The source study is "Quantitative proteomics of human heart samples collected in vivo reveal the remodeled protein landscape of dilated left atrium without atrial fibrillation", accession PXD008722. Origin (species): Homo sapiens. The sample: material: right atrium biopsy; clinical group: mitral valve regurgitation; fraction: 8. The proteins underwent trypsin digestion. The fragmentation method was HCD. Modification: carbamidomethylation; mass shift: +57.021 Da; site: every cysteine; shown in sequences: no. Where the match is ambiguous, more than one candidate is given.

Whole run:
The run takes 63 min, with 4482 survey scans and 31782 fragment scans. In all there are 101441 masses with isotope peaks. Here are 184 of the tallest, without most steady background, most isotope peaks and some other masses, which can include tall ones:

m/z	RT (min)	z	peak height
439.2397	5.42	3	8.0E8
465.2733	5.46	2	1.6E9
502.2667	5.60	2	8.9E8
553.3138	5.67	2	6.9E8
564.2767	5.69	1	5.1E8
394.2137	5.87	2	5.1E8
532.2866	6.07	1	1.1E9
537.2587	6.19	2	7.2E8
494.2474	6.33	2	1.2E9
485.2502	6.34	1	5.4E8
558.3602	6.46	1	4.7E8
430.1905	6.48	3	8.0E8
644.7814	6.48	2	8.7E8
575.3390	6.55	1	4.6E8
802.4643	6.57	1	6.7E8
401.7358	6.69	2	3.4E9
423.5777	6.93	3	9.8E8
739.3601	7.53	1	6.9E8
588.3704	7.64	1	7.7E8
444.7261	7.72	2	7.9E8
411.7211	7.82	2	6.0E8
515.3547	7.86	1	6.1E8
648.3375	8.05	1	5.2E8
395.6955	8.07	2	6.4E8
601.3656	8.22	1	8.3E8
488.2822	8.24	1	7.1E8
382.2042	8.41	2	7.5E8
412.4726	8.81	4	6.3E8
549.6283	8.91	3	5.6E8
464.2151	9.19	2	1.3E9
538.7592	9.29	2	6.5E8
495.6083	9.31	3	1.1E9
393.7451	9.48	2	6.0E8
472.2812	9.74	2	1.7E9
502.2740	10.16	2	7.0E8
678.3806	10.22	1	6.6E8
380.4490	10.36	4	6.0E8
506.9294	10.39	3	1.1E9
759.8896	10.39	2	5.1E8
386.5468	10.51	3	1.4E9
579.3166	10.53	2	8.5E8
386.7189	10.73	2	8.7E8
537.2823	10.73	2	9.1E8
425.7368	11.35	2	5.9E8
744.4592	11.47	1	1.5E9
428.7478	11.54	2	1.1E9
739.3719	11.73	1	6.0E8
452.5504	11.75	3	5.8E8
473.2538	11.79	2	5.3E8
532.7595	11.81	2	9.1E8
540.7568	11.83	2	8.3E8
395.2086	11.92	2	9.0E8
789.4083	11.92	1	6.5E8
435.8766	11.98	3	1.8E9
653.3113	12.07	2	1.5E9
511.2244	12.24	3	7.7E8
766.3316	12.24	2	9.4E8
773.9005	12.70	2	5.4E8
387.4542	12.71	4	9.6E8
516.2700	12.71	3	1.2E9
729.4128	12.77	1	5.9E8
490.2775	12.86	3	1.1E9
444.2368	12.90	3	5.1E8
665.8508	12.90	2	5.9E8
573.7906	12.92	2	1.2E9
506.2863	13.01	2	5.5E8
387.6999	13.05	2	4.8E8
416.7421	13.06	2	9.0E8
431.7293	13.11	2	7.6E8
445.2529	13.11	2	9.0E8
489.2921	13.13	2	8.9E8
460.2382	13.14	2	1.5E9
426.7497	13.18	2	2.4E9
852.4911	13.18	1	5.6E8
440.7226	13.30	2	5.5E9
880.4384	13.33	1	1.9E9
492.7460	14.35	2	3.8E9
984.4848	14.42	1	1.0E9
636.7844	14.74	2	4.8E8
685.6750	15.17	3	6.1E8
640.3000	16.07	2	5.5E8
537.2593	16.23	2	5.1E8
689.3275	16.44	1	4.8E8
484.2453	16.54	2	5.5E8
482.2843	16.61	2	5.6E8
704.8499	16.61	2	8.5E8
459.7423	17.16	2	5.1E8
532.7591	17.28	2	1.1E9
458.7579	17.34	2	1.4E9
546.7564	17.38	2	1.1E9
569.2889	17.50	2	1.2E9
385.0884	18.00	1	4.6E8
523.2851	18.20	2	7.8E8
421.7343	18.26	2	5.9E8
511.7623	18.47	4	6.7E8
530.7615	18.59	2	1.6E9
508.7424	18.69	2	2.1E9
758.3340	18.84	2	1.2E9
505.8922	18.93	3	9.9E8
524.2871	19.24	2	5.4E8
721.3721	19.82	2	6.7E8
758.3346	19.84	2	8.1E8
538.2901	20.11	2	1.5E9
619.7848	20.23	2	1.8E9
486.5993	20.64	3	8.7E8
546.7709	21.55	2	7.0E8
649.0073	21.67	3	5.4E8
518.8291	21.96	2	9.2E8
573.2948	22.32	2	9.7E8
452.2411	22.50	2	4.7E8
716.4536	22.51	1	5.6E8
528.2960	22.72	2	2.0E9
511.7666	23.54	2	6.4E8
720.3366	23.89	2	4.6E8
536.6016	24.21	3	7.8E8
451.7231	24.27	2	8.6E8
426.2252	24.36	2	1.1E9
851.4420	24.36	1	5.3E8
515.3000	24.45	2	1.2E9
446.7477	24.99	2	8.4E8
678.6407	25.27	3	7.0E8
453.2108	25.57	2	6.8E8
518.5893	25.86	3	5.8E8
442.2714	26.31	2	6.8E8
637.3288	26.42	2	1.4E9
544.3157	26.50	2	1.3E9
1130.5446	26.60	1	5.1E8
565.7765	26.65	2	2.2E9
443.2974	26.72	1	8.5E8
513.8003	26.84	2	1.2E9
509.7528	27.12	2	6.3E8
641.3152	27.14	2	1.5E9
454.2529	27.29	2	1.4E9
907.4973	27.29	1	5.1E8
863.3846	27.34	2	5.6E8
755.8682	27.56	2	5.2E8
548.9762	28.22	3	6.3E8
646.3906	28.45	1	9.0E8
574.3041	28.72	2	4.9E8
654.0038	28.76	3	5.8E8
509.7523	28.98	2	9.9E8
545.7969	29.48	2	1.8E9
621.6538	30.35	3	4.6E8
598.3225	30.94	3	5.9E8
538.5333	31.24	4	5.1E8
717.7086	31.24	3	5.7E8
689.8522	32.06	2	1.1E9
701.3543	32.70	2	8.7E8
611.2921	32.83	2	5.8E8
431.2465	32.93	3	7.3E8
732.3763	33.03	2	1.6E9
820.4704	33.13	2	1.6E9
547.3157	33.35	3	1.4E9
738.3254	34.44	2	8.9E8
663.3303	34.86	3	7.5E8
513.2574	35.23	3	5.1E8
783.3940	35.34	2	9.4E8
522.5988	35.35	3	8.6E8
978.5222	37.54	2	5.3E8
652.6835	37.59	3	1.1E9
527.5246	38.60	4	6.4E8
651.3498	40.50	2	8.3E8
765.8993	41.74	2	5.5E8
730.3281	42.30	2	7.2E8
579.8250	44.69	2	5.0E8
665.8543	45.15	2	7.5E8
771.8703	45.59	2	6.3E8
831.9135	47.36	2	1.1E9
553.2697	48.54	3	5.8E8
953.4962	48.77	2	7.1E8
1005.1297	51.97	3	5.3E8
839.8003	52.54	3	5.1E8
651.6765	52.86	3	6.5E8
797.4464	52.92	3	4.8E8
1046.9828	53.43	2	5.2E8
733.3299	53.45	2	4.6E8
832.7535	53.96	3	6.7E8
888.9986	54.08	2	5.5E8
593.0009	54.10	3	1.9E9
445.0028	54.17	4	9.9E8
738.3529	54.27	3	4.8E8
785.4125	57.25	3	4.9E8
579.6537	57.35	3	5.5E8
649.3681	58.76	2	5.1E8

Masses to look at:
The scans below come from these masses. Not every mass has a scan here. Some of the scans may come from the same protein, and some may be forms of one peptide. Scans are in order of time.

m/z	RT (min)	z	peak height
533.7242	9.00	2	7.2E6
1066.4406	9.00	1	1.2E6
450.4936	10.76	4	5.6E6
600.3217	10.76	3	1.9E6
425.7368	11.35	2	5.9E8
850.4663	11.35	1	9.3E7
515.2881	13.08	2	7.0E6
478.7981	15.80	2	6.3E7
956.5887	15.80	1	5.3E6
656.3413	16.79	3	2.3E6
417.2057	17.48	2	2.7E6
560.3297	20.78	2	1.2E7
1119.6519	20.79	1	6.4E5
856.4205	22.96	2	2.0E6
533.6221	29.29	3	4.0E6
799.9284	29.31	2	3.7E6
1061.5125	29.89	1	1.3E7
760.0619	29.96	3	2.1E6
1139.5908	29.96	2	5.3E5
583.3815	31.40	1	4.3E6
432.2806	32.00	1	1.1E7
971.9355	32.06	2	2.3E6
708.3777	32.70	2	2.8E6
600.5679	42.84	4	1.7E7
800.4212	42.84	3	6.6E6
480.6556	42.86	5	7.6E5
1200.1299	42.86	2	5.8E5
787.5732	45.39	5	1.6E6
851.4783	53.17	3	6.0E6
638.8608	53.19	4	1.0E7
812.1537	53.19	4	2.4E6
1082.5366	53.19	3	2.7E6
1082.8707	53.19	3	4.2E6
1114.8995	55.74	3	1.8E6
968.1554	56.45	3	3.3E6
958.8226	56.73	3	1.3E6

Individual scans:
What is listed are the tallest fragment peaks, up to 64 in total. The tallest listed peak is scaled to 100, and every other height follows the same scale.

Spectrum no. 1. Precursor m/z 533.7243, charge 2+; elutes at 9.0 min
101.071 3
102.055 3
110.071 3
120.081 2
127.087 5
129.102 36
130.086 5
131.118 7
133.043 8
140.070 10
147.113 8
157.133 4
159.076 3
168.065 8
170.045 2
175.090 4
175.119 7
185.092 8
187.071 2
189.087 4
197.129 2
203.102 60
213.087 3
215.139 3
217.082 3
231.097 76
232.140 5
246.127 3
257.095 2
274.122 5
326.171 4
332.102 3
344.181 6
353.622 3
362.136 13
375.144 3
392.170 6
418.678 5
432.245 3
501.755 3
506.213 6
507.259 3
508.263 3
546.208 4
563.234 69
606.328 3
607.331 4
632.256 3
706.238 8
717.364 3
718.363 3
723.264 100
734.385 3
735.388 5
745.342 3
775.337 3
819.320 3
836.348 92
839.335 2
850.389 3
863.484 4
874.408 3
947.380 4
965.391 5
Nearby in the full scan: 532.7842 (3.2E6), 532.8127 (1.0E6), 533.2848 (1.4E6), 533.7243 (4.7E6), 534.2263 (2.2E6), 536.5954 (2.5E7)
Identified fragments:
m/z 175.12: y1 +R
m/z 232.14: y2 +G
m/z 392.17: y3 +C
m/z 506.21: y4 +N
m/z 563.23: y5 +G
m/z 723.26: y6 +C
m/z 362.14: y6 2+
m/z 836.35: y7 +L
m/z 418.68: y7 2+
m/z 965.39: y8 +E
m/z 231.10: b2 +TE
m/z 344.18: b3 +L
m/z 375.14: y3-NH3
m/z 546.21: y5-NH3
m/z 706.24: y6-NH3
m/z 353.62: y6-NH3 2+
m/z 819.32: y7-NH3
m/z 947.38: y8-H2O
m/z 213.09: b2-H2O
m/z 326.17: b3-H2O
m/z 203.10: a2
m/z 246.13: int. LC-CO
m/z 274.12: int. LC
m/z 332.10: int. CGN
m/z 102.06: Imm-E
m/z 133.04: Imm-C(cam)
Candidate peptides:
1) TELCGNCGR (high, 99%)

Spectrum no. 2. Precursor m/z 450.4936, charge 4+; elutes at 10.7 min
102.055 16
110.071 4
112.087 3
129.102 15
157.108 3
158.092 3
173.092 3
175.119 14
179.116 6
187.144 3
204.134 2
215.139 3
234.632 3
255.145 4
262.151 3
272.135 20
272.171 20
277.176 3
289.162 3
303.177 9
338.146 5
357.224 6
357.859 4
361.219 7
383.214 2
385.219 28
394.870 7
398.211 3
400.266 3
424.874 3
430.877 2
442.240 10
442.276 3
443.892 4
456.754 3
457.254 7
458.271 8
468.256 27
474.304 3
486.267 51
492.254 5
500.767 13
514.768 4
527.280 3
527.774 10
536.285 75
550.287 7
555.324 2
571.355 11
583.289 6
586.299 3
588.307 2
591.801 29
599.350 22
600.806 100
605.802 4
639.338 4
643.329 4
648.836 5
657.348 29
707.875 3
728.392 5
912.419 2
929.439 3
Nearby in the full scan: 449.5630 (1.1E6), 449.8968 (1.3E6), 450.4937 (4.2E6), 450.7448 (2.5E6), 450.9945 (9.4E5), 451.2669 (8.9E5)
Identified fragments:
m/z 175.12: y1 +R
m/z 272.17: y2 +P
m/z 400.27: y3 +K
m/z 457.25: y7 2+
m/z 500.77: y8 2+ +S
m/z 536.29: y9 2+ +A
m/z 357.86: y9 3+
m/z 600.81: y10 2+ +E
m/z 657.35: y11 2+ +L
m/z 707.88: y12 2+ +T
m/z 272.14: b2 +RD
m/z 385.22: b3 +I
m/z 486.27: b4 +T
m/z 599.35: b5 +L
m/z 728.39: b6 +E
m/z 643.33: b11 2+
m/z 157.11: y1-H2O
m/z 158.09: y1-NH3
m/z 255.15: y2-NH3
m/z 492.25: y8-NH3 2+
m/z 527.28: y9-H2O 2+
m/z 527.77: y9-NH3 2+
m/z 591.80: y10-H2O 2+
m/z 648.84: y11-NH3 2+
m/z 468.26: b4-H2O
m/z 234.63: b4-H2O 2+
m/z 357.22: a3
m/z 458.27: a4
m/z 571.36: a5
m/z 187.14: int. IT-CO
m/z 215.14: int. IT
m/z 102.06: Imm-E
m/z 112.09: Imm-R-NH3
Candidate peptides:
1) RDITLEASRENNKPR (high, 99%)

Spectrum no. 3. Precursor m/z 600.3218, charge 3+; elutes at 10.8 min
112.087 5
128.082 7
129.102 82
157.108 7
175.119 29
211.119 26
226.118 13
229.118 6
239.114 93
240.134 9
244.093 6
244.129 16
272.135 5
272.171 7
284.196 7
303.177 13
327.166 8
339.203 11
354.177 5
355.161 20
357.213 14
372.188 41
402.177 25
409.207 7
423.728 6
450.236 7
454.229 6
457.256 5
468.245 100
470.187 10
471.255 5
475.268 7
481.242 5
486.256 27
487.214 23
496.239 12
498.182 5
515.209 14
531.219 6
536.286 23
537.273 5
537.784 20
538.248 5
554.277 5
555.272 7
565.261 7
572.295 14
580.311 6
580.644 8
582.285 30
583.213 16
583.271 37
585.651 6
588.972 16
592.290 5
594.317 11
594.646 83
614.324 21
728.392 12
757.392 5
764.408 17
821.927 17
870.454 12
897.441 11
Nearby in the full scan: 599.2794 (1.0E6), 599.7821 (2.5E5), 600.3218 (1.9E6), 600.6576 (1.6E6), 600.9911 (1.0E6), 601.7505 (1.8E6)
Same neutral mass as scan 2, at another charge and at about the same time. The peaks in common include that scan's b2, b6, y1, y2, y7 2+ and y9 2+.
Identified fragments:
m/z 175.12: y1 +R
m/z 272.17: y2 +P
m/z 757.39: y6
m/z 457.26: y7 2+ +R
m/z 536.29: y9 2+ +AS
m/z 821.93: y14 2+
m/z 272.14: b2 +RD
m/z 728.39: b6
m/z 157.11: y1-H2O
m/z 592.29: y10-NH3 2+
m/z 594.32: precursor-H2O 3+
m/z 594.65: precursor-NH3 3+
m/z 112.09: Imm-R-NH3
Candidate peptides:
1) RDITLEASRENNKPR (high, 99%)

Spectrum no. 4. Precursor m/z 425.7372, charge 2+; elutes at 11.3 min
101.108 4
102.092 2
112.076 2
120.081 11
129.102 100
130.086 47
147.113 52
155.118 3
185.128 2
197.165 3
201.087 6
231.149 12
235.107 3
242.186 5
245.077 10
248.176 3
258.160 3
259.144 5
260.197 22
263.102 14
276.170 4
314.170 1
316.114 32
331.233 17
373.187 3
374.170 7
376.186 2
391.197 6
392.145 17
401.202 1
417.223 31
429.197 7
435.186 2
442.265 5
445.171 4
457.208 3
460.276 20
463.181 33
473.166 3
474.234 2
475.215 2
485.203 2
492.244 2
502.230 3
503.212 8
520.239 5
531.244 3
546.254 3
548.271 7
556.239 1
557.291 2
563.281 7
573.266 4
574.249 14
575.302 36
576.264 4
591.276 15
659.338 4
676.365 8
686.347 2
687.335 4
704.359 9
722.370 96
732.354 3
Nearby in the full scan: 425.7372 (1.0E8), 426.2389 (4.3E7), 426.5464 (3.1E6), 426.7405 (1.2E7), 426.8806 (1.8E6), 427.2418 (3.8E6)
Identified fragments:
m/z 147.11: y1 +K
m/z 260.20: y2 +L
m/z 331.23: y3 +A
m/z 460.28: y4 +E
m/z 575.30: y5 +D
m/z 722.37: y6 +F
m/z 276.17: b2 +KF
m/z 391.20: b3 +D
m/z 520.24: b4 +E
m/z 591.28: b5 +A
m/z 704.36: b6 +L
m/z 129.10: y1-H2O
m/z 130.09: y1-NH3
m/z 242.19: y2-H2O
m/z 442.27: y4-H2O
m/z 557.29: y5-H2O
m/z 258.16: b2-H2O
m/z 259.14: b2-NH3
m/z 373.19: b3-H2O
m/z 374.17: b3-NH3
m/z 502.23: b4-H2O
m/z 503.21: b4-NH3
m/z 573.27: b5-H2O
m/z 574.25: b5-NH3
m/z 686.35: b6-H2O
m/z 687.34: b6-NH3
m/z 101.11: a1
m/z 248.18: a2
m/z 492.24: a4
m/z 563.28: a5
m/z 676.37: a6
m/z 417.22: precursor-NH3 2+
m/z 185.13: int. AL
m/z 201.09: int. EA
m/z 235.11: int. FD-CO
m/z 245.08: int. DE
m/z 263.10: int. FD
m/z 314.17: int. EAL
m/z 316.11: int. DEA
m/z 392.15: int. FDE
m/z 429.20: int. DEAL
m/z 463.18: int. FDEA
m/z 120.08: Imm-F
Candidate peptides:
1) KFDEALK (high, 99%)

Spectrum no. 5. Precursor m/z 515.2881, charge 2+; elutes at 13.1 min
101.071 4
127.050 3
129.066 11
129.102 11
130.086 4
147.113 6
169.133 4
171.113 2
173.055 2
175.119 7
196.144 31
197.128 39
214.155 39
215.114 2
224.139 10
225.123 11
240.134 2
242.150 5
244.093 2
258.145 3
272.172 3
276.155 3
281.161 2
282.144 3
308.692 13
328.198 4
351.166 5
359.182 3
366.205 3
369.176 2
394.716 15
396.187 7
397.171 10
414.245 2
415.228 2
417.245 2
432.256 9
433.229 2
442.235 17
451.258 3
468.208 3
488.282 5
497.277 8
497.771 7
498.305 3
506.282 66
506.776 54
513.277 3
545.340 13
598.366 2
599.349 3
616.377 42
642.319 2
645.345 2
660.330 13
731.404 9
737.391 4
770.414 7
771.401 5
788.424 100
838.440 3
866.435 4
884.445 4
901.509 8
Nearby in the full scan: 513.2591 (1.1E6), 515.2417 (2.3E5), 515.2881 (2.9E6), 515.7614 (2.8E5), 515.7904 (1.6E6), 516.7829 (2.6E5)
Identified fragments:
m/z 147.11: y1 +K
m/z 276.16: y2 +E
m/z 432.26: y3 +R
m/z 545.34: y4 +L
m/z 616.38: y5 +A
m/z 308.69: y5 2+
m/z 731.40: y6 +D
m/z 366.21: y6 2+
m/z 788.42: y7 +G
m/z 394.72: y7 2+
m/z 901.51: y8 +I
m/z 451.26: y8 2+
m/z 242.15: b2 +QI
m/z 442.24: b8 2+
m/z 129.10: y1-H2O
m/z 130.09: y1-NH3
m/z 258.15: y2-H2O
m/z 414.25: y3-H2O
m/z 415.23: y3-NH3
m/z 598.37: y5-H2O
m/z 599.35: y5-NH3
m/z 770.41: y7-H2O
m/z 771.40: y7-NH3
m/z 224.14: b2-H2O
m/z 225.12: b2-NH3
m/z 281.16: b3-H2O
m/z 282.14: b3-NH3
m/z 396.19: b4-H2O
m/z 397.17: b4-NH3
m/z 468.21: b5-NH3
m/z 737.39: b7-NH3
m/z 866.44: b8-NH3
m/z 433.23: b8-H2O 2+
m/z 101.07: a1
m/z 214.16: a2
m/z 506.28: precursor-H2O 2+
m/z 506.78: precursor-NH3 2+
m/z 171.11: int. IG
m/z 173.06: int. GD
m/z 244.09: int. GDA
Candidate peptides:
1) QIGDALREK (high, 99%)

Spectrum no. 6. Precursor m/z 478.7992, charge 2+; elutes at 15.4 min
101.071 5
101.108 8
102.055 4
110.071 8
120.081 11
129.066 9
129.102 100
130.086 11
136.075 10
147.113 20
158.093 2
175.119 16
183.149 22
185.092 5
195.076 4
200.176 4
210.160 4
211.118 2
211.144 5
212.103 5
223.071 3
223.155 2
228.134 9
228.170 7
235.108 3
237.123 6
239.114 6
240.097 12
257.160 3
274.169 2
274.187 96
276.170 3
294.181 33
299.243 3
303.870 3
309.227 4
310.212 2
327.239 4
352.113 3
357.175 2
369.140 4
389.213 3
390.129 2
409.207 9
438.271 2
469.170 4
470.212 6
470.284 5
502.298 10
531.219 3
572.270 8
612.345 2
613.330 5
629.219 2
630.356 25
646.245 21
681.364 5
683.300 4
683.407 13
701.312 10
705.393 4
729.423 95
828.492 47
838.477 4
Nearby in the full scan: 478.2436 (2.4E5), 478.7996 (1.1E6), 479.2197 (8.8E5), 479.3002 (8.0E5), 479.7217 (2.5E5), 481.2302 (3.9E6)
Identified fragments:
m/z 175.12: y1 +R
m/z 274.19: y2 +V
m/z 389.21: y3 +D
m/z 502.30: y4 +L
m/z 630.36: y5 +Q
m/z 729.42: y6 +V
m/z 828.49: y7 +V
m/z 228.17: b2 +KV
m/z 327.24: b3 +V
m/z 683.41: b6 +QLD
m/z 158.09: y1-NH3
m/z 257.16: y2-NH3
m/z 612.35: y5-H2O
m/z 613.33: y5-NH3
m/z 210.16: b2-H2O
m/z 211.14: b2-NH3
m/z 309.23: b3-H2O
m/z 310.21: b3-NH3
m/z 438.27: b4-NH3
m/z 101.11: a1
m/z 200.18: a2
m/z 299.24: a3
m/z 470.28: precursor-NH3 2+
m/z 228.13: int. VQ
m/z 357.18: int. QLD
m/z 101.07: Imm-Q
Candidate peptides:
1) KVVQLDVR (high, 99%)

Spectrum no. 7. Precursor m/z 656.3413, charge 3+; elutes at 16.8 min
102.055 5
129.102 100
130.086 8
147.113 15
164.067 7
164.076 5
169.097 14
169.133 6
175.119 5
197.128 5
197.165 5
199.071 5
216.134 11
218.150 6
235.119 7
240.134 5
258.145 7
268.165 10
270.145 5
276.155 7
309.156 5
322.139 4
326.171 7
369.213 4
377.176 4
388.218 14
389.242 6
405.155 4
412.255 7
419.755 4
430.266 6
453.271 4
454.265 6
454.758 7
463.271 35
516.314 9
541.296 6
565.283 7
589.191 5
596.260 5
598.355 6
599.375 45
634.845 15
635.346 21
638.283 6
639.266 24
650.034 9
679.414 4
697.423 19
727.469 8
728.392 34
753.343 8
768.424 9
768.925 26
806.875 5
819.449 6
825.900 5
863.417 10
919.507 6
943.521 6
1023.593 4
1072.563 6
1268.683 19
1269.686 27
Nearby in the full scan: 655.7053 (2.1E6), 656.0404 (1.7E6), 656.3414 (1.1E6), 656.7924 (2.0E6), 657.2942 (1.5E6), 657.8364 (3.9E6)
Identified fragments:
m/z 147.11: y1 +K
m/z 218.15: y2 +A
m/z 806.88: y14 2+
m/z 863.42: y15 2+ +I
m/z 825.90: b14 2+
m/z 129.10: y1-H2O
m/z 130.09: y1-NH3
m/z 169.13: b3-H2O 2+
m/z 102.06: Imm-E
Candidate peptides:
1) KIIKDGEQ[Deamidated]HEDLNEVAK (very low, 35%)
2) KIIKDGEQHEDLN[Deamidated]EVAK (very low, 35%)
3) another sequence or form (very low, 30%)

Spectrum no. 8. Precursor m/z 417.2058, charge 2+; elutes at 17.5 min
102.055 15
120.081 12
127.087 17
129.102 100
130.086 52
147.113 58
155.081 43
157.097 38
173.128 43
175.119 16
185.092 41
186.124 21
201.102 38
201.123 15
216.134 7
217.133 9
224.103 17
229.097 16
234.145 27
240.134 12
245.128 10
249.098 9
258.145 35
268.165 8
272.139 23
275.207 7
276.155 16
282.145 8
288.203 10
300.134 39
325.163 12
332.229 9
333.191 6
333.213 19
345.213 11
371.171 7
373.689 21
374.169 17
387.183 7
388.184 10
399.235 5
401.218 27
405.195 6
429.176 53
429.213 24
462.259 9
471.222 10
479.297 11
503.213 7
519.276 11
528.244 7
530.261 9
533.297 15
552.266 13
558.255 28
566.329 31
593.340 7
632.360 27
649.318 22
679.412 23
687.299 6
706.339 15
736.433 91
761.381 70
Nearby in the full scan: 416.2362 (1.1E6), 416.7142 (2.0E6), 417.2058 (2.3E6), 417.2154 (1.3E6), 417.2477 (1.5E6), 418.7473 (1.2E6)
Identified fragments:
m/z 147.11: y1 +K
m/z 276.16: y2 +E
m/z 405.20: y3 +E
m/z 649.32: y5 +FP
m/z 325.16: y5 2+
m/z 373.69: y6 2+ +P
m/z 185.09: b2 +SP
m/z 429.21: b4 +FP
m/z 558.26: b5 +E
m/z 687.30: b6 +E
m/z 129.10: y1-H2O
m/z 130.09: y1-NH3
m/z 258.15: y2-H2O
m/z 387.18: y3-H2O
m/z 157.10: a2
m/z 401.22: a4
m/z 530.26: a5
m/z 374.17: int. FPE
m/z 471.22: int. PFPE
m/z 503.21: int. FPEE
m/z 102.06: Imm-E
m/z 120.08: Imm-F
Candidate peptides:
1) SPFPEEK (low, 50%)
2) another sequence or form (low, 50%)

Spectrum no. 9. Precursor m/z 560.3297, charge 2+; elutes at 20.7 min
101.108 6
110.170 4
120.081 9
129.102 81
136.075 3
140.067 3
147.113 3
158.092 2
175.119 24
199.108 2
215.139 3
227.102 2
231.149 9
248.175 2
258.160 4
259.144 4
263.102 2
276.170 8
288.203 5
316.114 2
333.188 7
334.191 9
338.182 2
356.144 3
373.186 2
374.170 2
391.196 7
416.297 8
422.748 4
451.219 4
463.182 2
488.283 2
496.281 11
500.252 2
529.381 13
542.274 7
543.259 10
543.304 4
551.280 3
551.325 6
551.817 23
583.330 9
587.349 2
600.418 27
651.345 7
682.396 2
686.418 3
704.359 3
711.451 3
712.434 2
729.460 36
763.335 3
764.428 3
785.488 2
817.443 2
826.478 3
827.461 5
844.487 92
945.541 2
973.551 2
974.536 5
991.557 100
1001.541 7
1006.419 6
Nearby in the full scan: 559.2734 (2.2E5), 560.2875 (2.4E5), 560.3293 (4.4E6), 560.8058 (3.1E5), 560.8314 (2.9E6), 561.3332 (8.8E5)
Compared with scan 4, this peptide measures about 269.19 Da heavier. Shared peaks include that scan's b2, b3 and b6. Moved by the same mass: that scan's y1 to 416.30 (y3 here), y2 to 529.38 (y4 here), y3 to 600.42 (y5 here), y4 to 729.46 (y6 here), y5 to 844.49 (y7 here).
Identified fragments:
m/z 175.12: y1 +R
m/z 288.20: y2 +L
m/z 416.30: y3 +K
m/z 529.38: y4 +L
m/z 600.42: y5 +A
m/z 729.46: y6 +E
m/z 844.49: y7 +D
m/z 422.75: y7 2+
m/z 991.56: y8 +F
m/z 496.28: y8 2+
m/z 276.17: b2 +KF
m/z 391.20: b3 +D
m/z 704.36: b6 +EAL
m/z 945.54: b8 +KL
m/z 158.09: y1-NH3
m/z 711.45: y6-H2O
m/z 712.43: y6-NH3
m/z 826.48: y7-H2O
m/z 827.46: y7-NH3
m/z 973.55: y8-H2O
m/z 974.54: y8-NH3
m/z 258.16: b2-H2O
m/z 259.14: b2-NH3
m/z 373.19: b3-H2O
m/z 374.17: b3-NH3
m/z 101.11: a1
m/z 248.18: a2
m/z 551.33: precursor-H2O 2+
m/z 551.82: precursor-NH3 2+
m/z 263.10: int. FD
m/z 316.11: int. DEA
m/z 463.18: int. FDEA
m/z 120.08: Imm-F
Candidate peptides:
1) KFDEALKLR (high, 99%)

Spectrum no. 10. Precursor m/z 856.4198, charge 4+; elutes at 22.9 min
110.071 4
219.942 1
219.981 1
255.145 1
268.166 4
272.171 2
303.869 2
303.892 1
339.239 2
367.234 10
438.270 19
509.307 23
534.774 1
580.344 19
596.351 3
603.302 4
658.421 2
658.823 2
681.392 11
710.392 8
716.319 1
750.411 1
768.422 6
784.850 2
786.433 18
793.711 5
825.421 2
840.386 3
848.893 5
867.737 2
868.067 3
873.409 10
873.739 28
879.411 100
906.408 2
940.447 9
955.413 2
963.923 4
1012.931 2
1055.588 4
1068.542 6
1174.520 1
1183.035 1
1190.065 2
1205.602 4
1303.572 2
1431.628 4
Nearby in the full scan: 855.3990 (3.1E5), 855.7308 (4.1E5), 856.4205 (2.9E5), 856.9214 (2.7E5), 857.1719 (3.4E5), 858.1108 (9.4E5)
Identified fragments: none
Candidate peptides: unassigned

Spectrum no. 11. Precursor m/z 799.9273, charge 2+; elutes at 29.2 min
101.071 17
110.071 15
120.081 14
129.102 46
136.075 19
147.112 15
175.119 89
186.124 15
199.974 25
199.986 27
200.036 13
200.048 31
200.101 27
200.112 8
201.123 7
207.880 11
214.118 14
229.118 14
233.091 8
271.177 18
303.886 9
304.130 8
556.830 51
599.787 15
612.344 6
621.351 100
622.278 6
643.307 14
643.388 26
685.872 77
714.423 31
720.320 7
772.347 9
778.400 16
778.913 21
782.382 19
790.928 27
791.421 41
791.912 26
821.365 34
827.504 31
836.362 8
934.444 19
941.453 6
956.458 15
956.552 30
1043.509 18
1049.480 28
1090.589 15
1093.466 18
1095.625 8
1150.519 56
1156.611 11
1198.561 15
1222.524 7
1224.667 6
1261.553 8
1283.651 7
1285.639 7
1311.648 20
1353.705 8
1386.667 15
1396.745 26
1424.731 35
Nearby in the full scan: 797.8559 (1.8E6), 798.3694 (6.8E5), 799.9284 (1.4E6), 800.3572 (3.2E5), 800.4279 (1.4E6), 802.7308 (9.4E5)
Identified fragments:
m/z 175.12: y1 +R
m/z 643.39: y6
m/z 714.42: y7 +A
m/z 827.50: y8 +L
m/z 956.55: y9 +E
m/z 556.83: y10 2+ +R
m/z 621.35: y11 2+ +E
m/z 685.87: y12 2+ +E
m/z 229.12: b2 +VE
m/z 643.31: b5 +EER
m/z 772.35: b6 +E
m/z 956.46: b8 +LA
m/z 1198.56: b11 +GQG
m/z 599.79: b11 2+
m/z 1311.65: b12 +L
m/z 1424.73: b13 +L
m/z 271.18: y2-NH3
m/z 1095.63: y10-NH3
m/z 1224.67: y11-NH3
m/z 612.34: y11-H2O 2+
m/z 1353.71: y12-NH3
m/z 201.12: a2
m/z 1283.65: a12
m/z 1396.75: a13
m/z 790.93: precursor-H2O 2+
m/z 791.42: precursor-NH3 2+
m/z 101.07: Imm-Q
Candidate peptides:
1) VEEERELAGQGLLR (high, 99%)

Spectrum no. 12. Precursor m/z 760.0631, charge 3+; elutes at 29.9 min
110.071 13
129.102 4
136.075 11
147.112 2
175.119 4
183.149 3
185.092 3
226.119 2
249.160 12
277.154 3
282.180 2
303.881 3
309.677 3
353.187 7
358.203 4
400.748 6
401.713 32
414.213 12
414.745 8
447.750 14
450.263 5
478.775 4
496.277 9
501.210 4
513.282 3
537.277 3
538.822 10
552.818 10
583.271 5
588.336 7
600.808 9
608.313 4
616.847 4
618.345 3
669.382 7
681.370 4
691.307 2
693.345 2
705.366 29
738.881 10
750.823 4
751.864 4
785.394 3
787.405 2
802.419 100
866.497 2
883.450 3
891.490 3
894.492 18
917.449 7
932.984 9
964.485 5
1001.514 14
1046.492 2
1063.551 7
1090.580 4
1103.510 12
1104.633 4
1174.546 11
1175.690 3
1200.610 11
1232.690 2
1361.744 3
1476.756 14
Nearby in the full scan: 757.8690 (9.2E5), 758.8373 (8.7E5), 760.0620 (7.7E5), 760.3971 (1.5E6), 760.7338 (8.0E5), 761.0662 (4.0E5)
Identified fragments:
m/z 175.12: y1 +R
m/z 537.28: y4 +YQA
m/z 608.31: y5 +A
m/z 705.37: y6 +P
m/z 353.19: y6 2+
m/z 802.42: y7 +P
m/z 401.71: y7 2+
m/z 917.45: y8 +D
m/z 1046.49: y9 +E
m/z 1103.51: y10 +G
m/z 1174.55: y11 +A
m/z 883.45: y16 2+
m/z 932.98: y17 2+ +V
m/z 1001.51: y18 2+ +H
m/z 277.15: b2 +YL
m/z 414.21: b3 +H
m/z 513.28: b4 +V
m/z 669.38: b5 +R
m/z 894.49: b7 +PQ
m/z 447.75: b7 2+
m/z 496.28: b8 2+ +P
m/z 1104.63: b9 +L
m/z 552.82: b9 2+
m/z 588.34: b10 2+ +A
m/z 1232.69: b11 +G
m/z 616.85: b11 2+
m/z 681.37: b12 2+ +E
m/z 1476.76: b13 +D
m/z 738.88: b13 2+
m/z 787.41: b14 2+ +P
m/z 785.39: y7-NH3
m/z 249.16: a2
m/z 866.50: a7
m/z 226.12: int. PQ
m/z 282.18: int. PLA
m/z 583.27: int. PLAGED
m/z 110.07: Imm-H
m/z 136.08: Imm-Y
Candidate peptides:
1) YLHVRPQPLAGEDPPAYQAR (high, 99%)

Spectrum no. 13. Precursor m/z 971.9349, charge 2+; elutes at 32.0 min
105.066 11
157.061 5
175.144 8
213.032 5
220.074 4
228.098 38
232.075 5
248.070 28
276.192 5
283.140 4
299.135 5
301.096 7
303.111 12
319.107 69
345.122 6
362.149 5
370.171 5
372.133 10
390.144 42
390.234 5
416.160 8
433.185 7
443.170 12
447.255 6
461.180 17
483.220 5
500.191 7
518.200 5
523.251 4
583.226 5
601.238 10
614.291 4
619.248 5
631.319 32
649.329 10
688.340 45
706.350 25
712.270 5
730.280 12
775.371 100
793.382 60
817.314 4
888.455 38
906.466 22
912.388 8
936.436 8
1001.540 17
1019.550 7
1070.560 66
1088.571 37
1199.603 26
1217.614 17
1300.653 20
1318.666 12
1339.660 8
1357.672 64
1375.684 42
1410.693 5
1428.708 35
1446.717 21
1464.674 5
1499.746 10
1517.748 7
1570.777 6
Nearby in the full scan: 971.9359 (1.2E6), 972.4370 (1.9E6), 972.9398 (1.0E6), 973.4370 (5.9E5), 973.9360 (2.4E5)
Identified fragments:
m/z 461.18: b6
m/z 518.20: b7 +G
m/z 936.44: y7-H2O
m/z 1464.67: y12-NH3
m/z 283.14: b4-CH4SO
m/z 443.17: b6-H2O
m/z 500.19: b7-H2O
m/z 433.19: a6
Candidate peptides:
1) M[Oxidation]AGAGGGNDIQWCFSQVK picked at isotope +1 (very low, 35%)
2) another sequence or form (medium, 65%)

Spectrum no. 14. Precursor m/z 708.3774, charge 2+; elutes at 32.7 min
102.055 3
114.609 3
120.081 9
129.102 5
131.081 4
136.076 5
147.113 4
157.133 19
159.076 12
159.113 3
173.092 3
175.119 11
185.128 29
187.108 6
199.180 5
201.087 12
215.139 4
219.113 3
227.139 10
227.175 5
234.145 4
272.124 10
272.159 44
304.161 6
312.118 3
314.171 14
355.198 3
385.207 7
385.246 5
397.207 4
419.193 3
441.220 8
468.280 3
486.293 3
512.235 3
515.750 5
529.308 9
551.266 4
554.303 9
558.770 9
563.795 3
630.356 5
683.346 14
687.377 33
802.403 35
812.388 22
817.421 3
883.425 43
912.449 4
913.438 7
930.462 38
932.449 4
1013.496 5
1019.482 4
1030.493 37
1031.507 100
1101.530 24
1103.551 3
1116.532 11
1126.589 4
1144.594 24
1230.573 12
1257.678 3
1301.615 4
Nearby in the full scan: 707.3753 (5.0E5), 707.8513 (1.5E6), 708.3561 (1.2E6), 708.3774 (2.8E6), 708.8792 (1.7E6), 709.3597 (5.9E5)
Identified fragments:
m/z 175.12: y1 +R
m/z 529.31: y5
m/z 630.36: y6 +T
m/z 687.38: y7 +G
m/z 802.40: y8 +N[Deamidated]
m/z 930.46: y9 +Q
m/z 1257.68: y12 +LLT
m/z 159.08: b2 +SA
m/z 272.16: b3 +L
m/z 385.25: b4 +L
m/z 486.29: b5 +T
m/z 1031.51: b11
m/z 912.45: y9-H2O
m/z 913.44: y9-NH3
m/z 563.80: y11-H2O 2+
m/z 468.28: b5-H2O
m/z 1013.50: b11-H2O
m/z 131.08: a2
m/z 157.13: int. AL-CO
m/z 185.13: int. AL
m/z 199.18: int. LL-CO
m/z 215.14: int. LT
m/z 227.18: int. LL
m/z 355.20: int. GSLP
Candidate peptides:
1) SALLTQN[Deamidated]GTGSLPR (high, 99%)

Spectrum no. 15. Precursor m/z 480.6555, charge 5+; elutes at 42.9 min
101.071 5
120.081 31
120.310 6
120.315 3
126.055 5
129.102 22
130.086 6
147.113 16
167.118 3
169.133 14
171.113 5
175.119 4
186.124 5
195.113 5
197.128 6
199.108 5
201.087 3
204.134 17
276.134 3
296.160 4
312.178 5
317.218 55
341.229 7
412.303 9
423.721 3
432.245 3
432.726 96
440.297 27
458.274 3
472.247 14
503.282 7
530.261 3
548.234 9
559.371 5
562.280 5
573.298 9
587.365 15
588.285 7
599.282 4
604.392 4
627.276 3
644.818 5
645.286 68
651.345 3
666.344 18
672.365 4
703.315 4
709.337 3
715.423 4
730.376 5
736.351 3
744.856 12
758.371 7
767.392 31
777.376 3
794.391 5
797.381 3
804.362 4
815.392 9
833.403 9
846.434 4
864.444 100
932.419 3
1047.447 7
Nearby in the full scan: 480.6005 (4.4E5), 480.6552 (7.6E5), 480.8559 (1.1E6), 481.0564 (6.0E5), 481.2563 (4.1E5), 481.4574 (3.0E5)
Identified fragments:
m/z 175.12: y1 +R
m/z 312.18: y2 +H
m/z 588.29: y4 +FE
m/z 703.32: y5 +D
m/z 804.36: y6 +T
m/z 932.42: y7 +Q
m/z 1047.45: y8 +D
m/z 644.82: y10 2+ +LK
m/z 709.34: y11 2+ +E
m/z 744.86: y12 2+ +A
m/z 794.39: y13 2+ +V
m/z 562.28: y14 3+ +P
m/z 341.23: b3 +RAL
m/z 440.30: b4 +V
m/z 587.37: b5 +F
m/z 715.42: b6 +Q
m/z 412.30: a4
m/z 559.37: a5
m/z 101.07: Imm-Q
m/z 120.08: Imm-F
Candidate peptides:
1) RALVFQPVAELKDQTDFEHR (high, 99%)

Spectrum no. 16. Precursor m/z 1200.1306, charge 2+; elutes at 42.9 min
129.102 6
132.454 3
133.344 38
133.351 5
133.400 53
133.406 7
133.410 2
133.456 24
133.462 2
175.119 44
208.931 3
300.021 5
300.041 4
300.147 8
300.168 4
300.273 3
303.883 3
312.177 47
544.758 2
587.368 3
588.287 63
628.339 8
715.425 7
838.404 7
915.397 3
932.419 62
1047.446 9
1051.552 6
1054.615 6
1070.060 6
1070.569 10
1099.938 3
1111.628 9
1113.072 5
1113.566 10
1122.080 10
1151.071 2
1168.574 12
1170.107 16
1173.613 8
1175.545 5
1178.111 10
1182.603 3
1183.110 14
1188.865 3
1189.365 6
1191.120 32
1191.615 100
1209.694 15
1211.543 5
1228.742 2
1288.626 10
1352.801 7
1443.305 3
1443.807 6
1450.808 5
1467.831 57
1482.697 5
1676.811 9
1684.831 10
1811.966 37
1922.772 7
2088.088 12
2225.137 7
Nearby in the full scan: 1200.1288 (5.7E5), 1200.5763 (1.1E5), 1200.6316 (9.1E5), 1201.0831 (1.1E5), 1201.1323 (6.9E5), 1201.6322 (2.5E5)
The same neutral mass as scan 15, in a different charge state and at about the same time. Recurring here: scan 15's b5, b6, y1, y2, y4, y7 and y8.
Identified fragments:
m/z 175.12: y1 +R
m/z 312.18: y2 +H
m/z 588.29: y4 +FE
m/z 932.42: y7 +QTD
m/z 1047.45: y8 +D
m/z 1175.55: y9 +K
m/z 1288.63: y10 +L
m/z 1684.83: y14
m/z 1122.08: y19 2+
m/z 587.37: b5
m/z 715.43: b6 +Q
m/z 1111.63: b10
m/z 1352.80: b12 +LK
m/z 1467.83: b13 +D
m/z 1811.97: b16 +QTD
m/z 2088.09: b18 +FE
m/z 2225.14: b19 +H
m/z 1113.07: b19 2+
m/z 915.40: y7-NH3
m/z 1113.57: y19-NH3 2+
m/z 1450.81: b13-NH3
m/z 1191.12: precursor-H2O 2+
m/z 1191.62: precursor-NH3 2+
Candidate peptides:
1) RALVFQPVAELKDQTDFEHR (high, 99%)

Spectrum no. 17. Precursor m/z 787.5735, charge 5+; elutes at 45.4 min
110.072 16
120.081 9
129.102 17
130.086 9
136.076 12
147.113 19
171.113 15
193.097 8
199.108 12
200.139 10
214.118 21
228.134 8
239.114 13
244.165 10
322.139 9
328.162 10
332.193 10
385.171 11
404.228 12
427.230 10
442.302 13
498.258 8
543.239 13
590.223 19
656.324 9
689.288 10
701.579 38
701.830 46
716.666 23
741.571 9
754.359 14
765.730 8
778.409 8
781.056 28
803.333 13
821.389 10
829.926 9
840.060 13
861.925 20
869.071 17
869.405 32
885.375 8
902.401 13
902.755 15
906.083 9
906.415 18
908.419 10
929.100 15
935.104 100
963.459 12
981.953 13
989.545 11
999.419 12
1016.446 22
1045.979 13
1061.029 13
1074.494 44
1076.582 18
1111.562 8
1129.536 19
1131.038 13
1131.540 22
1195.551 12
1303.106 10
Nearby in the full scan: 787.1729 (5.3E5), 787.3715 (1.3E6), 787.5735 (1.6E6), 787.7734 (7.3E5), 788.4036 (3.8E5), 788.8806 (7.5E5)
Identified fragments:
m/z 147.11: y1 +K
m/z 404.23: y3 +AW
m/z 908.42: y18 2+
m/z 981.95: y19 2+ +F
m/z 1045.98: y21 2+ +GA
m/z 1074.49: y22 2+ +G
m/z 716.67: y22 3+
m/z 1131.04: y23 2+ +I
m/z 754.36: y23 3+
m/z 1195.55: y24 2+ +E
m/z 840.06: y26 3+ +GA
m/z 1303.11: y27 2+ +S
m/z 869.07: y27 3+
m/z 902.76: y28 3+ +T
m/z 935.10: y29 3+ +P
m/z 590.22: b6
m/z 689.29: b7 +V
m/z 803.33: b8 +N
m/z 902.40: b9 +V
m/z 1016.45: b10 +N
m/z 1129.54: b11 +I
m/z 129.10: y1-H2O
m/z 130.09: y1-NH3
m/z 885.38: b9-NH3
m/z 999.42: b10-NH3
m/z 171.11: int. GI
m/z 199.11: int. PT
m/z 200.14: int. NI-CO
m/z 214.12: int. VN
m/z 228.13: int. NI
m/z 239.11: int. HT
m/z 328.16: int. NVN
m/z 427.23: int. VNVN
m/z 543.24: int. PTSGAE
m/z 110.07: Imm-H
m/z 120.08: Imm-F
m/z 869.41: y27 3+ 13C
m/z 1131.54: y23 2+ 13C
Candidate peptides:
1) GSDCGIVNVNIPTSGAEIGGAFGGEKHTGGGRESGSDAWK picked at isotope +2 (fairly high, 90%)

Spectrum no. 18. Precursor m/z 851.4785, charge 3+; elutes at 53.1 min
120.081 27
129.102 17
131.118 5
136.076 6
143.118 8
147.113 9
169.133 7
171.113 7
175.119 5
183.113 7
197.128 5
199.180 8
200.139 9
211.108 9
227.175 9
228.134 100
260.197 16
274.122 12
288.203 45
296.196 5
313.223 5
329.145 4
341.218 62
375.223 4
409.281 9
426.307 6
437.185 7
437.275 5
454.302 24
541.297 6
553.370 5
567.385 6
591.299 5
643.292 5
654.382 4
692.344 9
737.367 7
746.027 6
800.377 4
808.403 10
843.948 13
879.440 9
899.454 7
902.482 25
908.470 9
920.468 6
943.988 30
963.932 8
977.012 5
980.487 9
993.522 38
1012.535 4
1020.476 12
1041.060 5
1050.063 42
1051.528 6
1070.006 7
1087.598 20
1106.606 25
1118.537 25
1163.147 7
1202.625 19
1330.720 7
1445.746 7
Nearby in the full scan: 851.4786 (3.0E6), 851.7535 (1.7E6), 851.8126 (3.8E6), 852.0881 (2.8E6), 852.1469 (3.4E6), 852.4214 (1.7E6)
Identified fragments:
m/z 147.11: y1 +K
m/z 260.20: y2 +I
m/z 375.22: y3 +D
m/z 591.30: y5 +SE
m/z 692.34: y6 +T
m/z 902.48: y8 +PI
m/z 1087.60: y10 +GK
m/z 1202.63: y11 +N[Deamidated]
m/z 1330.72: y12 +K
m/z 1445.75: y13 +D
m/z 843.95: y16 2+ +GAI
m/z 908.47: y17 2+ +E
m/z 943.99: y18 2+ +A
m/z 993.52: y19 2+ +V
m/z 1050.06: y20 2+ +I
m/z 1106.61: y21 2+ +I
m/z 1163.15: y22 2+ +I
m/z 228.13: b2 +LN
m/z 341.22: b3 +I
m/z 454.30: b4 +I
m/z 567.39: b5 +I
m/z 129.10: y1-H2O
m/z 1041.06: y20-H2O 2+
m/z 211.11: b2-NH3
m/z 437.28: b4-NH3
m/z 200.14: a2
m/z 313.22: a3
m/z 426.31: a4
m/z 143.12: int. VA-CO
m/z 171.11: int. VA
m/z 199.18: int. II-CO
m/z 227.18: int. II
m/z 329.15: int. AEGA
m/z 643.29: int. PITSED
Candidate peptides:
1) LNIIIVAEGAIDKN[Deamidated]GKPITSEDIK (high, 99%)

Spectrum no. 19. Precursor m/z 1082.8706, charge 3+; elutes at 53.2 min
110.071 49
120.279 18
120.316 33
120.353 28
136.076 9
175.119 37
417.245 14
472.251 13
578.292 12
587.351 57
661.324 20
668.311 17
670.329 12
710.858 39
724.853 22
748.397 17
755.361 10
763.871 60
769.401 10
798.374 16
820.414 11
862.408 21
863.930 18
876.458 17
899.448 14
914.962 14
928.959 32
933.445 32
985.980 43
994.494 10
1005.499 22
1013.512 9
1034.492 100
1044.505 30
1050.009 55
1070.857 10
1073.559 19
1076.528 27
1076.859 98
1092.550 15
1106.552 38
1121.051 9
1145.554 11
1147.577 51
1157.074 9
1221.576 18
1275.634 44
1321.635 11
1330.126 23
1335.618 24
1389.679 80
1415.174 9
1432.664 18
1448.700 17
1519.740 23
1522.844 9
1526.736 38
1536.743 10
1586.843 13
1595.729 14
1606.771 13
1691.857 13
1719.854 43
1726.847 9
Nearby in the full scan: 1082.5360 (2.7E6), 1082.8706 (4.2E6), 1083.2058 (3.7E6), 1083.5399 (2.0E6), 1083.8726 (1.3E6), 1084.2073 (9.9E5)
Identified fragments:
m/z 175.12: y1 +R
m/z 417.25: y3 +LE
m/z 587.35: y5 +AV
m/z 862.41: y7 +CD
m/z 933.45: y8 +A
m/z 1034.49: y9 +T
m/z 1147.58: y10 +I
m/z 1275.63: y11 +Q
m/z 1389.68: y12 +N
m/z 1526.74: y13 +H
m/z 763.87: y13 2+
m/z 820.41: y14 2+ +L
m/z 1726.85: y15 +S
m/z 863.93: y15 2+
m/z 899.45: y16 2+ +A
m/z 1121.05: y20 2+
m/z 472.25: b4
m/z 748.40: b6 +YI
m/z 876.46: b7 +Q
m/z 1005.50: b8 +E
m/z 1221.58: b10 +SE
m/z 1335.62: b11 +N
m/z 668.31: b11 2+
m/z 1448.70: b12 +I
m/z 724.85: b12 2+
m/z 1519.74: b13 +A
m/z 1606.77: b14 +S
m/z 1719.85: b15 +L
m/z 928.96: b16 2+ +H
m/z 985.98: b17 2+ +N
m/z 1050.01: b18 2+ +Q
m/z 1106.55: b19 2+ +I
m/z 1157.07: b20 2+ +T
m/z 1330.13: b23 2+ +ACD
m/z 1415.17: b25 2+ +AV
m/z 755.36: y13-NH3 2+
m/z 1691.86: a15
m/z 1076.53: precursor-H2O 3+
m/z 1076.86: precursor-NH3 3+
m/z 110.07: Imm-H
m/z 136.08: Imm-Y
Candidate peptides:
1) SIRDYIQESENIASLHNQITACDAVLER picked at isotope +1 (high, 99%)

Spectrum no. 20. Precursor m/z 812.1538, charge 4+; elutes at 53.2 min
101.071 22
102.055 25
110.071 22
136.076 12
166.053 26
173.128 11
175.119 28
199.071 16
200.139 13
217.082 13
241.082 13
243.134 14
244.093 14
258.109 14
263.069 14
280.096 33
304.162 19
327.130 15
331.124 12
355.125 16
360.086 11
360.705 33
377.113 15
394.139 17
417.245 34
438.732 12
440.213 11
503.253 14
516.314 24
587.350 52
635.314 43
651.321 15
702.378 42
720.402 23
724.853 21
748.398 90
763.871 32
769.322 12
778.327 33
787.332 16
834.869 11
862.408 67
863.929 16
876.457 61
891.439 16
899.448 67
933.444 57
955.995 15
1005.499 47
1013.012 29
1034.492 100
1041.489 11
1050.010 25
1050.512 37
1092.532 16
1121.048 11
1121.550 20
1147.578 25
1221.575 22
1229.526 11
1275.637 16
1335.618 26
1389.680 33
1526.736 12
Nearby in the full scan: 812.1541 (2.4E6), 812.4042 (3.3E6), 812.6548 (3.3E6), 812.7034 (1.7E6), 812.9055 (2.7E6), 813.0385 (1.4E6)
Identified fragments:
m/z 175.12: y1 +R
m/z 304.16: y2 +E
m/z 417.25: y3 +L
m/z 516.31: y4 +V
m/z 587.35: y5 +A
m/z 702.38: y6 +D
m/z 862.41: y7 +C
m/z 933.44: y8 +A
m/z 1034.49: y9 +T
m/z 1147.58: y10 +I
m/z 1275.64: y11 +Q
m/z 1389.68: y12 +N
m/z 1526.74: y13 +H
m/z 763.87: y13 2+
m/z 863.93: y15 2+ +SL
m/z 899.45: y16 2+ +A
m/z 956.00: y17 2+ +I
m/z 1013.01: y18 2+ +N
m/z 1121.05: y20 2+ +SE
m/z 635.31: b5
m/z 748.40: b6 +I
m/z 876.46: b7 +Q
m/z 438.73: b7 2+
m/z 1005.50: b8 +E
m/z 503.25: b8 2+
m/z 1092.53: b9 +S
m/z 1221.58: b10 +E
m/z 1335.62: b11 +N
m/z 724.85: b12 2+ +I
m/z 1050.01: b18 2+
m/z 1041.49: b18-NH3 2+
m/z 173.13: a2
m/z 720.40: a6
m/z 199.07: int. ES-H2O
m/z 217.08: int. ES
m/z 243.13: int. LE
m/z 244.09: int. EN
m/z 258.11: int. QE
m/z 331.12: int. SEN
m/z 101.07: Imm-Q
m/z 102.06: Imm-E
m/z 110.07: Imm-H
m/z 136.08: Imm-Y
m/z 1050.51: b18 2+ 13C
m/z 1121.55: y20 2+ 13C
Candidate peptides:
1) SIRDYIQESENIASLHNQITACDAVLER (high, 99%)

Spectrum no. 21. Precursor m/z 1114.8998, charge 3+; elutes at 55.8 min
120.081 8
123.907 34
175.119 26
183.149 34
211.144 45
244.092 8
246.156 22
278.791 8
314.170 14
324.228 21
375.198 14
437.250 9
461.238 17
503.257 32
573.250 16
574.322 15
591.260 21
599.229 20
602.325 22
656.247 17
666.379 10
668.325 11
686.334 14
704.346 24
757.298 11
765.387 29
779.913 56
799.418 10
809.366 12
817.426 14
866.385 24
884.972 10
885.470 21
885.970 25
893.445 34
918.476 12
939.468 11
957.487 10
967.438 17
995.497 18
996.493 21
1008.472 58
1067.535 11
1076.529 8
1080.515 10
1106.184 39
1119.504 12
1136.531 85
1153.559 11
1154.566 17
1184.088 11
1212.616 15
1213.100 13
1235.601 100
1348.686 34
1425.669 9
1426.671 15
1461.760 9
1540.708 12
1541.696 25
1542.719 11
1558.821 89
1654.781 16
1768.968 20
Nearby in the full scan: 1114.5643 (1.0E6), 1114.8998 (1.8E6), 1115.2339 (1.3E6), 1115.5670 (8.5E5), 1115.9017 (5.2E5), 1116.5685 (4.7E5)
Identified fragments:
m/z 175.12: y1 +R
m/z 246.16: y2 +A
m/z 375.20: y3 +E
m/z 503.26: y4 +Q
m/z 602.33: y5 +V
m/z 765.39: y6 +Y
m/z 893.45: y7 +Q
m/z 1008.47: y8 +D
m/z 1136.53: y9 +Q
m/z 1235.60: y10 +V
m/z 1348.69: y11 +I
m/z 1461.76: y12 +L
m/z 1558.82: y13 +P
m/z 779.91: y13 2+
m/z 1768.97: y15 +PL
m/z 1184.09: y21 2+
m/z 591.26: b6
m/z 704.35: b7 +L
m/z 817.43: b8 +L
m/z 918.48: b9 +T
m/z 1119.50: y9-NH3
m/z 244.09: b3-H2O
m/z 573.25: b6-H2O
m/z 686.33: b7-H2O
m/z 799.42: b8-H2O
m/z 957.49: b10-H2O
m/z 183.15: int. PL-CO
m/z 211.14: int. PL
m/z 324.23: int. LPL
m/z 599.23: int. PGAEED
m/z 666.38: int. PLIVQD
Candidate peptides:
1) SSSSELLLTGPGAEEDPLPLIVQDQYVQEAR picked at isotope +1 (high, 99%)

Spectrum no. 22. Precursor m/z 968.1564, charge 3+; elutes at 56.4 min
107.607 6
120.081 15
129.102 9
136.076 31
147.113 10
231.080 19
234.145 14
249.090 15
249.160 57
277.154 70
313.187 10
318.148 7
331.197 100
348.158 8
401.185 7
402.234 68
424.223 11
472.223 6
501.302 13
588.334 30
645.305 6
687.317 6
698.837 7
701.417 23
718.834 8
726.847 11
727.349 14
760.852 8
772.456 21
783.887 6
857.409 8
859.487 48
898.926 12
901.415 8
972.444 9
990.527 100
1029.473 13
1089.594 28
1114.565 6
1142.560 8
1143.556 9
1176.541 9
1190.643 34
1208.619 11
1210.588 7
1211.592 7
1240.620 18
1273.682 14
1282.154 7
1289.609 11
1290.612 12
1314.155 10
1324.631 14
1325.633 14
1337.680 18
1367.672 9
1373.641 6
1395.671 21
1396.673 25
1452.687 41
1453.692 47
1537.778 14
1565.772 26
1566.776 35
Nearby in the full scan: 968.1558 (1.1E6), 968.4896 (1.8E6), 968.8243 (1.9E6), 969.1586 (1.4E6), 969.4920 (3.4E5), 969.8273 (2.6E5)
Identified fragments:
m/z 147.11: y1 +K
m/z 234.15: y2 +S
m/z 331.20: y3 +P
m/z 402.23: y4 +A
m/z 501.30: y5 +V
m/z 588.33: y6 +S
m/z 701.42: y7 +L
m/z 772.46: y8 +A
m/z 859.49: y9 +S
m/z 990.53: y10 +M
m/z 1089.59: y11 +V
m/z 1190.64: y12 +T
m/z 1337.68: y13 +M[Oxidation]
m/z 277.15: b2 +IY
m/z 424.22: b3 +F
m/z 1210.59: b9
m/z 1324.63: b10 +N
m/z 1395.67: b11 +A
m/z 1452.69: b12 +G
m/z 726.85: b12 2+
m/z 1565.77: b13 +I
m/z 129.10: y1-H2O
m/z 313.19: y3-H2O
m/z 1273.68: y13-CH4SO
m/z 898.93: b15-NH3 2+
m/z 249.16: a2
m/z 1367.67: a11
m/z 1537.78: a13
m/z 231.08: int. M[Oxidation]T-H2O
m/z 249.09: int. M[Oxidation]T
m/z 318.15: int. GIM[Oxidation]
m/z 348.16: int. M[Oxidation]TV
m/z 120.08: Imm-F
m/z 136.08: Imm-Y
m/z 727.35: b12 2+ 13C
m/z 1211.59: b9 13C
m/z 1325.63: b10 13C
m/z 1396.67: b11 13C
m/z 1453.69: b12 13C
m/z 1566.78: b13 13C
Candidate peptides:
1) IYFPIRDSW[Dioxidation]NAGIM[Oxidation]TVMSALSVAPSK (medium, 80%)
2) another sequence or form (very low, 20%)

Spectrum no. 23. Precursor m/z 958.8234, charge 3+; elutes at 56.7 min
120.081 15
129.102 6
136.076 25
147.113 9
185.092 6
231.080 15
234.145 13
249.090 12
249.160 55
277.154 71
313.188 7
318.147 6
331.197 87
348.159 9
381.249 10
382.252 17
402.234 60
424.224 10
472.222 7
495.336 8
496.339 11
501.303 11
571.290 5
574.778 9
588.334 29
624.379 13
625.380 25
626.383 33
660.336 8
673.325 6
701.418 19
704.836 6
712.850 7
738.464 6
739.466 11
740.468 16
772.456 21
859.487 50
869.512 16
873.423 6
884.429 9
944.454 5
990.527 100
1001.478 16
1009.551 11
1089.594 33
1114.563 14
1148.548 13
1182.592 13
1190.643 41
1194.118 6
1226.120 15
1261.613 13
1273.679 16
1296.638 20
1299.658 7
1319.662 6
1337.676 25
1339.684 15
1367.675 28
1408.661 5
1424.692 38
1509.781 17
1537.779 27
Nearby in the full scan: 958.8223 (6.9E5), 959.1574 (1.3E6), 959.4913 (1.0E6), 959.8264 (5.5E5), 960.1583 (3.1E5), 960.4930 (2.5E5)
Identified fragments:
m/z 147.11: y1 +K
m/z 234.15: y2 +S
m/z 331.20: y3 +P
m/z 402.23: y4 +A
m/z 501.30: y5 +V
m/z 588.33: y6 +S
m/z 701.42: y7 +L
m/z 772.46: y8 +A
m/z 859.49: y9 +S
m/z 990.53: y10 +M
m/z 1089.59: y11 +V
m/z 1190.64: y12 +T
m/z 1337.68: y13 +M[Oxidation]
m/z 1226.12: y23 2+
m/z 1299.66: y24 2+ +F
m/z 277.15: b2 +IY
m/z 424.22: b3 +F
m/z 1182.59: b9
m/z 1296.64: b10 +N
m/z 1367.68: b11 +A
m/z 1424.69: b12 +G
m/z 712.85: b12 2+
m/z 1537.78: b13 +I
m/z 129.10: y1-H2O
m/z 313.19: y3-H2O
m/z 1273.68: y13-CH4SO
m/z 1319.66: y13-H2O
m/z 660.34: y13-H2O 2+
m/z 1194.12: y23-CH4SO 2+
m/z 884.43: b15-H2O 2+
m/z 249.16: a2
m/z 1339.68: a11
m/z 1509.78: a13
m/z 185.09: int. PS
m/z 231.08: int. M[Oxidation]T-H2O
m/z 249.09: int. M[Oxidation]T
m/z 318.15: int. GIM[Oxidation]
m/z 348.16: int. M[Oxidation]TV
m/z 120.08: Imm-F
m/z 136.08: Imm-Y
Candidate peptides:
1) IYFPIRDSW[Trp->Kynurenin]NAGIM[Oxidation]TVMSALSVAPSK (medium, 80%)
2) another sequence or form (very low, 20%)

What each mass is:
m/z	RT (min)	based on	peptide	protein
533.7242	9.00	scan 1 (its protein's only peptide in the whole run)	TELCGNCGR	TRAFD1 (rests on one peptide)
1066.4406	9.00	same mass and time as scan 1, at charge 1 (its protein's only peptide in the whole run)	TELCGNCGR	TRAFD1 (rests on one peptide)
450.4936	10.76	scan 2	RDITLEASRENNKPR	PPP2R2A
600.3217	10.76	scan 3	RDITLEASRENNKPR	PPP2R2A
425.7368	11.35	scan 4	KFDEALK	PFKM
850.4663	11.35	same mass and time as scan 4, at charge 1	KFDEALK	PFKM
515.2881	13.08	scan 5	QIGDALREK	ALDH7A1
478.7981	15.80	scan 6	KVVQLDVR	AIFM1
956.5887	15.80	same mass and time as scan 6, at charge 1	KVVQLDVR	AIFM1
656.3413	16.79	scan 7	KIIKDGEQ[Deamidated]HEDLNEVAK (only a guess)	AIFM1, if the peptide is right
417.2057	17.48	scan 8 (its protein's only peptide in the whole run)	SPFPEEK (only a guess)	PNPLA8, if the peptide is right (rests on one peptide)
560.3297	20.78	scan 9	KFDEALKLR	PFKM
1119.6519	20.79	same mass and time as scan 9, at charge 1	KFDEALKLR	PFKM
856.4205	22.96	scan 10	not assigned	-
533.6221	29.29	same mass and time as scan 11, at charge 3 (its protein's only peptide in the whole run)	VEEERELAGQGLLR	PHLDB1 (rests on one peptide)
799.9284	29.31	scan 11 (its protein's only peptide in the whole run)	VEEERELAGQGLLR	PHLDB1 (rests on one peptide)
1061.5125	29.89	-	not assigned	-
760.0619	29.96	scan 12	YLHVRPQPLAGEDPPAYQAR	RNF31
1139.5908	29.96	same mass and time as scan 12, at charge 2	YLHVRPQPLAGEDPPAYQAR	RNF31
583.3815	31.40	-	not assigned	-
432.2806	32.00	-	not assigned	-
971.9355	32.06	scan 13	M[Oxidation]AGAGGGNDIQWCFSQVK picked at isotope +1 (only a guess)	PPP2R2A, if the peptide is right
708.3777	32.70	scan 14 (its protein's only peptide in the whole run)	SALLTQN[Deamidated]GTGSLPR	PHLDB1 (rests on one peptide)
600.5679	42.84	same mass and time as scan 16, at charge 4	RALVFQPVAELKDQTDFEHR	PFKM
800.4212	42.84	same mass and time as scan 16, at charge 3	RALVFQPVAELKDQTDFEHR	PFKM
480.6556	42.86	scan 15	RALVFQPVAELKDQTDFEHR	PFKM
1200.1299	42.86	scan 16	RALVFQPVAELKDQTDFEHR	PFKM
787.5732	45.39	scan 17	GSDCGIVNVNIPTSGAEIGGAFGGEKHTGGGRESGSDAWK picked at isotope +2	ALDH7A1
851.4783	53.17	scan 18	LNIIIVAEGAIDKN[Deamidated]GKPITSEDIK	PFKM
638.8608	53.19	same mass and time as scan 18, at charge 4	LNIIIVAEGAIDKN[Deamidated]GKPITSEDIK	PFKM
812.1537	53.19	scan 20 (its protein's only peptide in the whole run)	SIRDYIQESENIASLHNQITACDAVLER	VPS52 (rests on one peptide)
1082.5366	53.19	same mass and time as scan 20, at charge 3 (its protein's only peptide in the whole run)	SIRDYIQESENIASLHNQITACDAVLER	VPS52 (rests on one peptide)
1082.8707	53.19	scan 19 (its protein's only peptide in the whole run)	SIRDYIQESENIASLHNQITACDAVLER picked at isotope +1	VPS52 (rests on one peptide)
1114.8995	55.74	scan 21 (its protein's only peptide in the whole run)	SSSSELLLTGPGAEEDPLPLIVQDQYVQEAR picked at isotope +1	ARHGEF17 (rests on one peptide)
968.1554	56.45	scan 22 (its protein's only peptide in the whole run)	IYFPIRDSW[Dioxidation]NAGIM[Oxidation]TVMSALSVAPSK (uncertain)	MICOS13, if the peptide is right (rests on one peptide)
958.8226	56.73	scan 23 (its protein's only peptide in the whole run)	IYFPIRDSW[Trp->Kynurenin]NAGIM[Oxidation]TVMSALSVAPSK (uncertain)	MICOS13, if the peptide is right (rests on one peptide)

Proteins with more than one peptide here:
- Scans 4, 9, 15, 16 and 18: 4 peptides of ATP-dependent 6-phosphofructokinase, muscle type (PFKM, P08237). These scans cover residues 257-280, 366-374 and 716-735 of its 780 residues.
- Scans 5 and 17: 2 peptides of Alpha-aminoadipic semialdehyde dehydrogenase (ALDH7A1, P49419). These scans cover residues 116-124 and 475-514 of its 539 residues.
- Scans 11 and 14: 2 peptides of Pleckstrin homology-like domain family B member 1 (PHLDB1, Q86UU1). These scans cover residues 819-832 and 1007-1020 of its 1377 residues.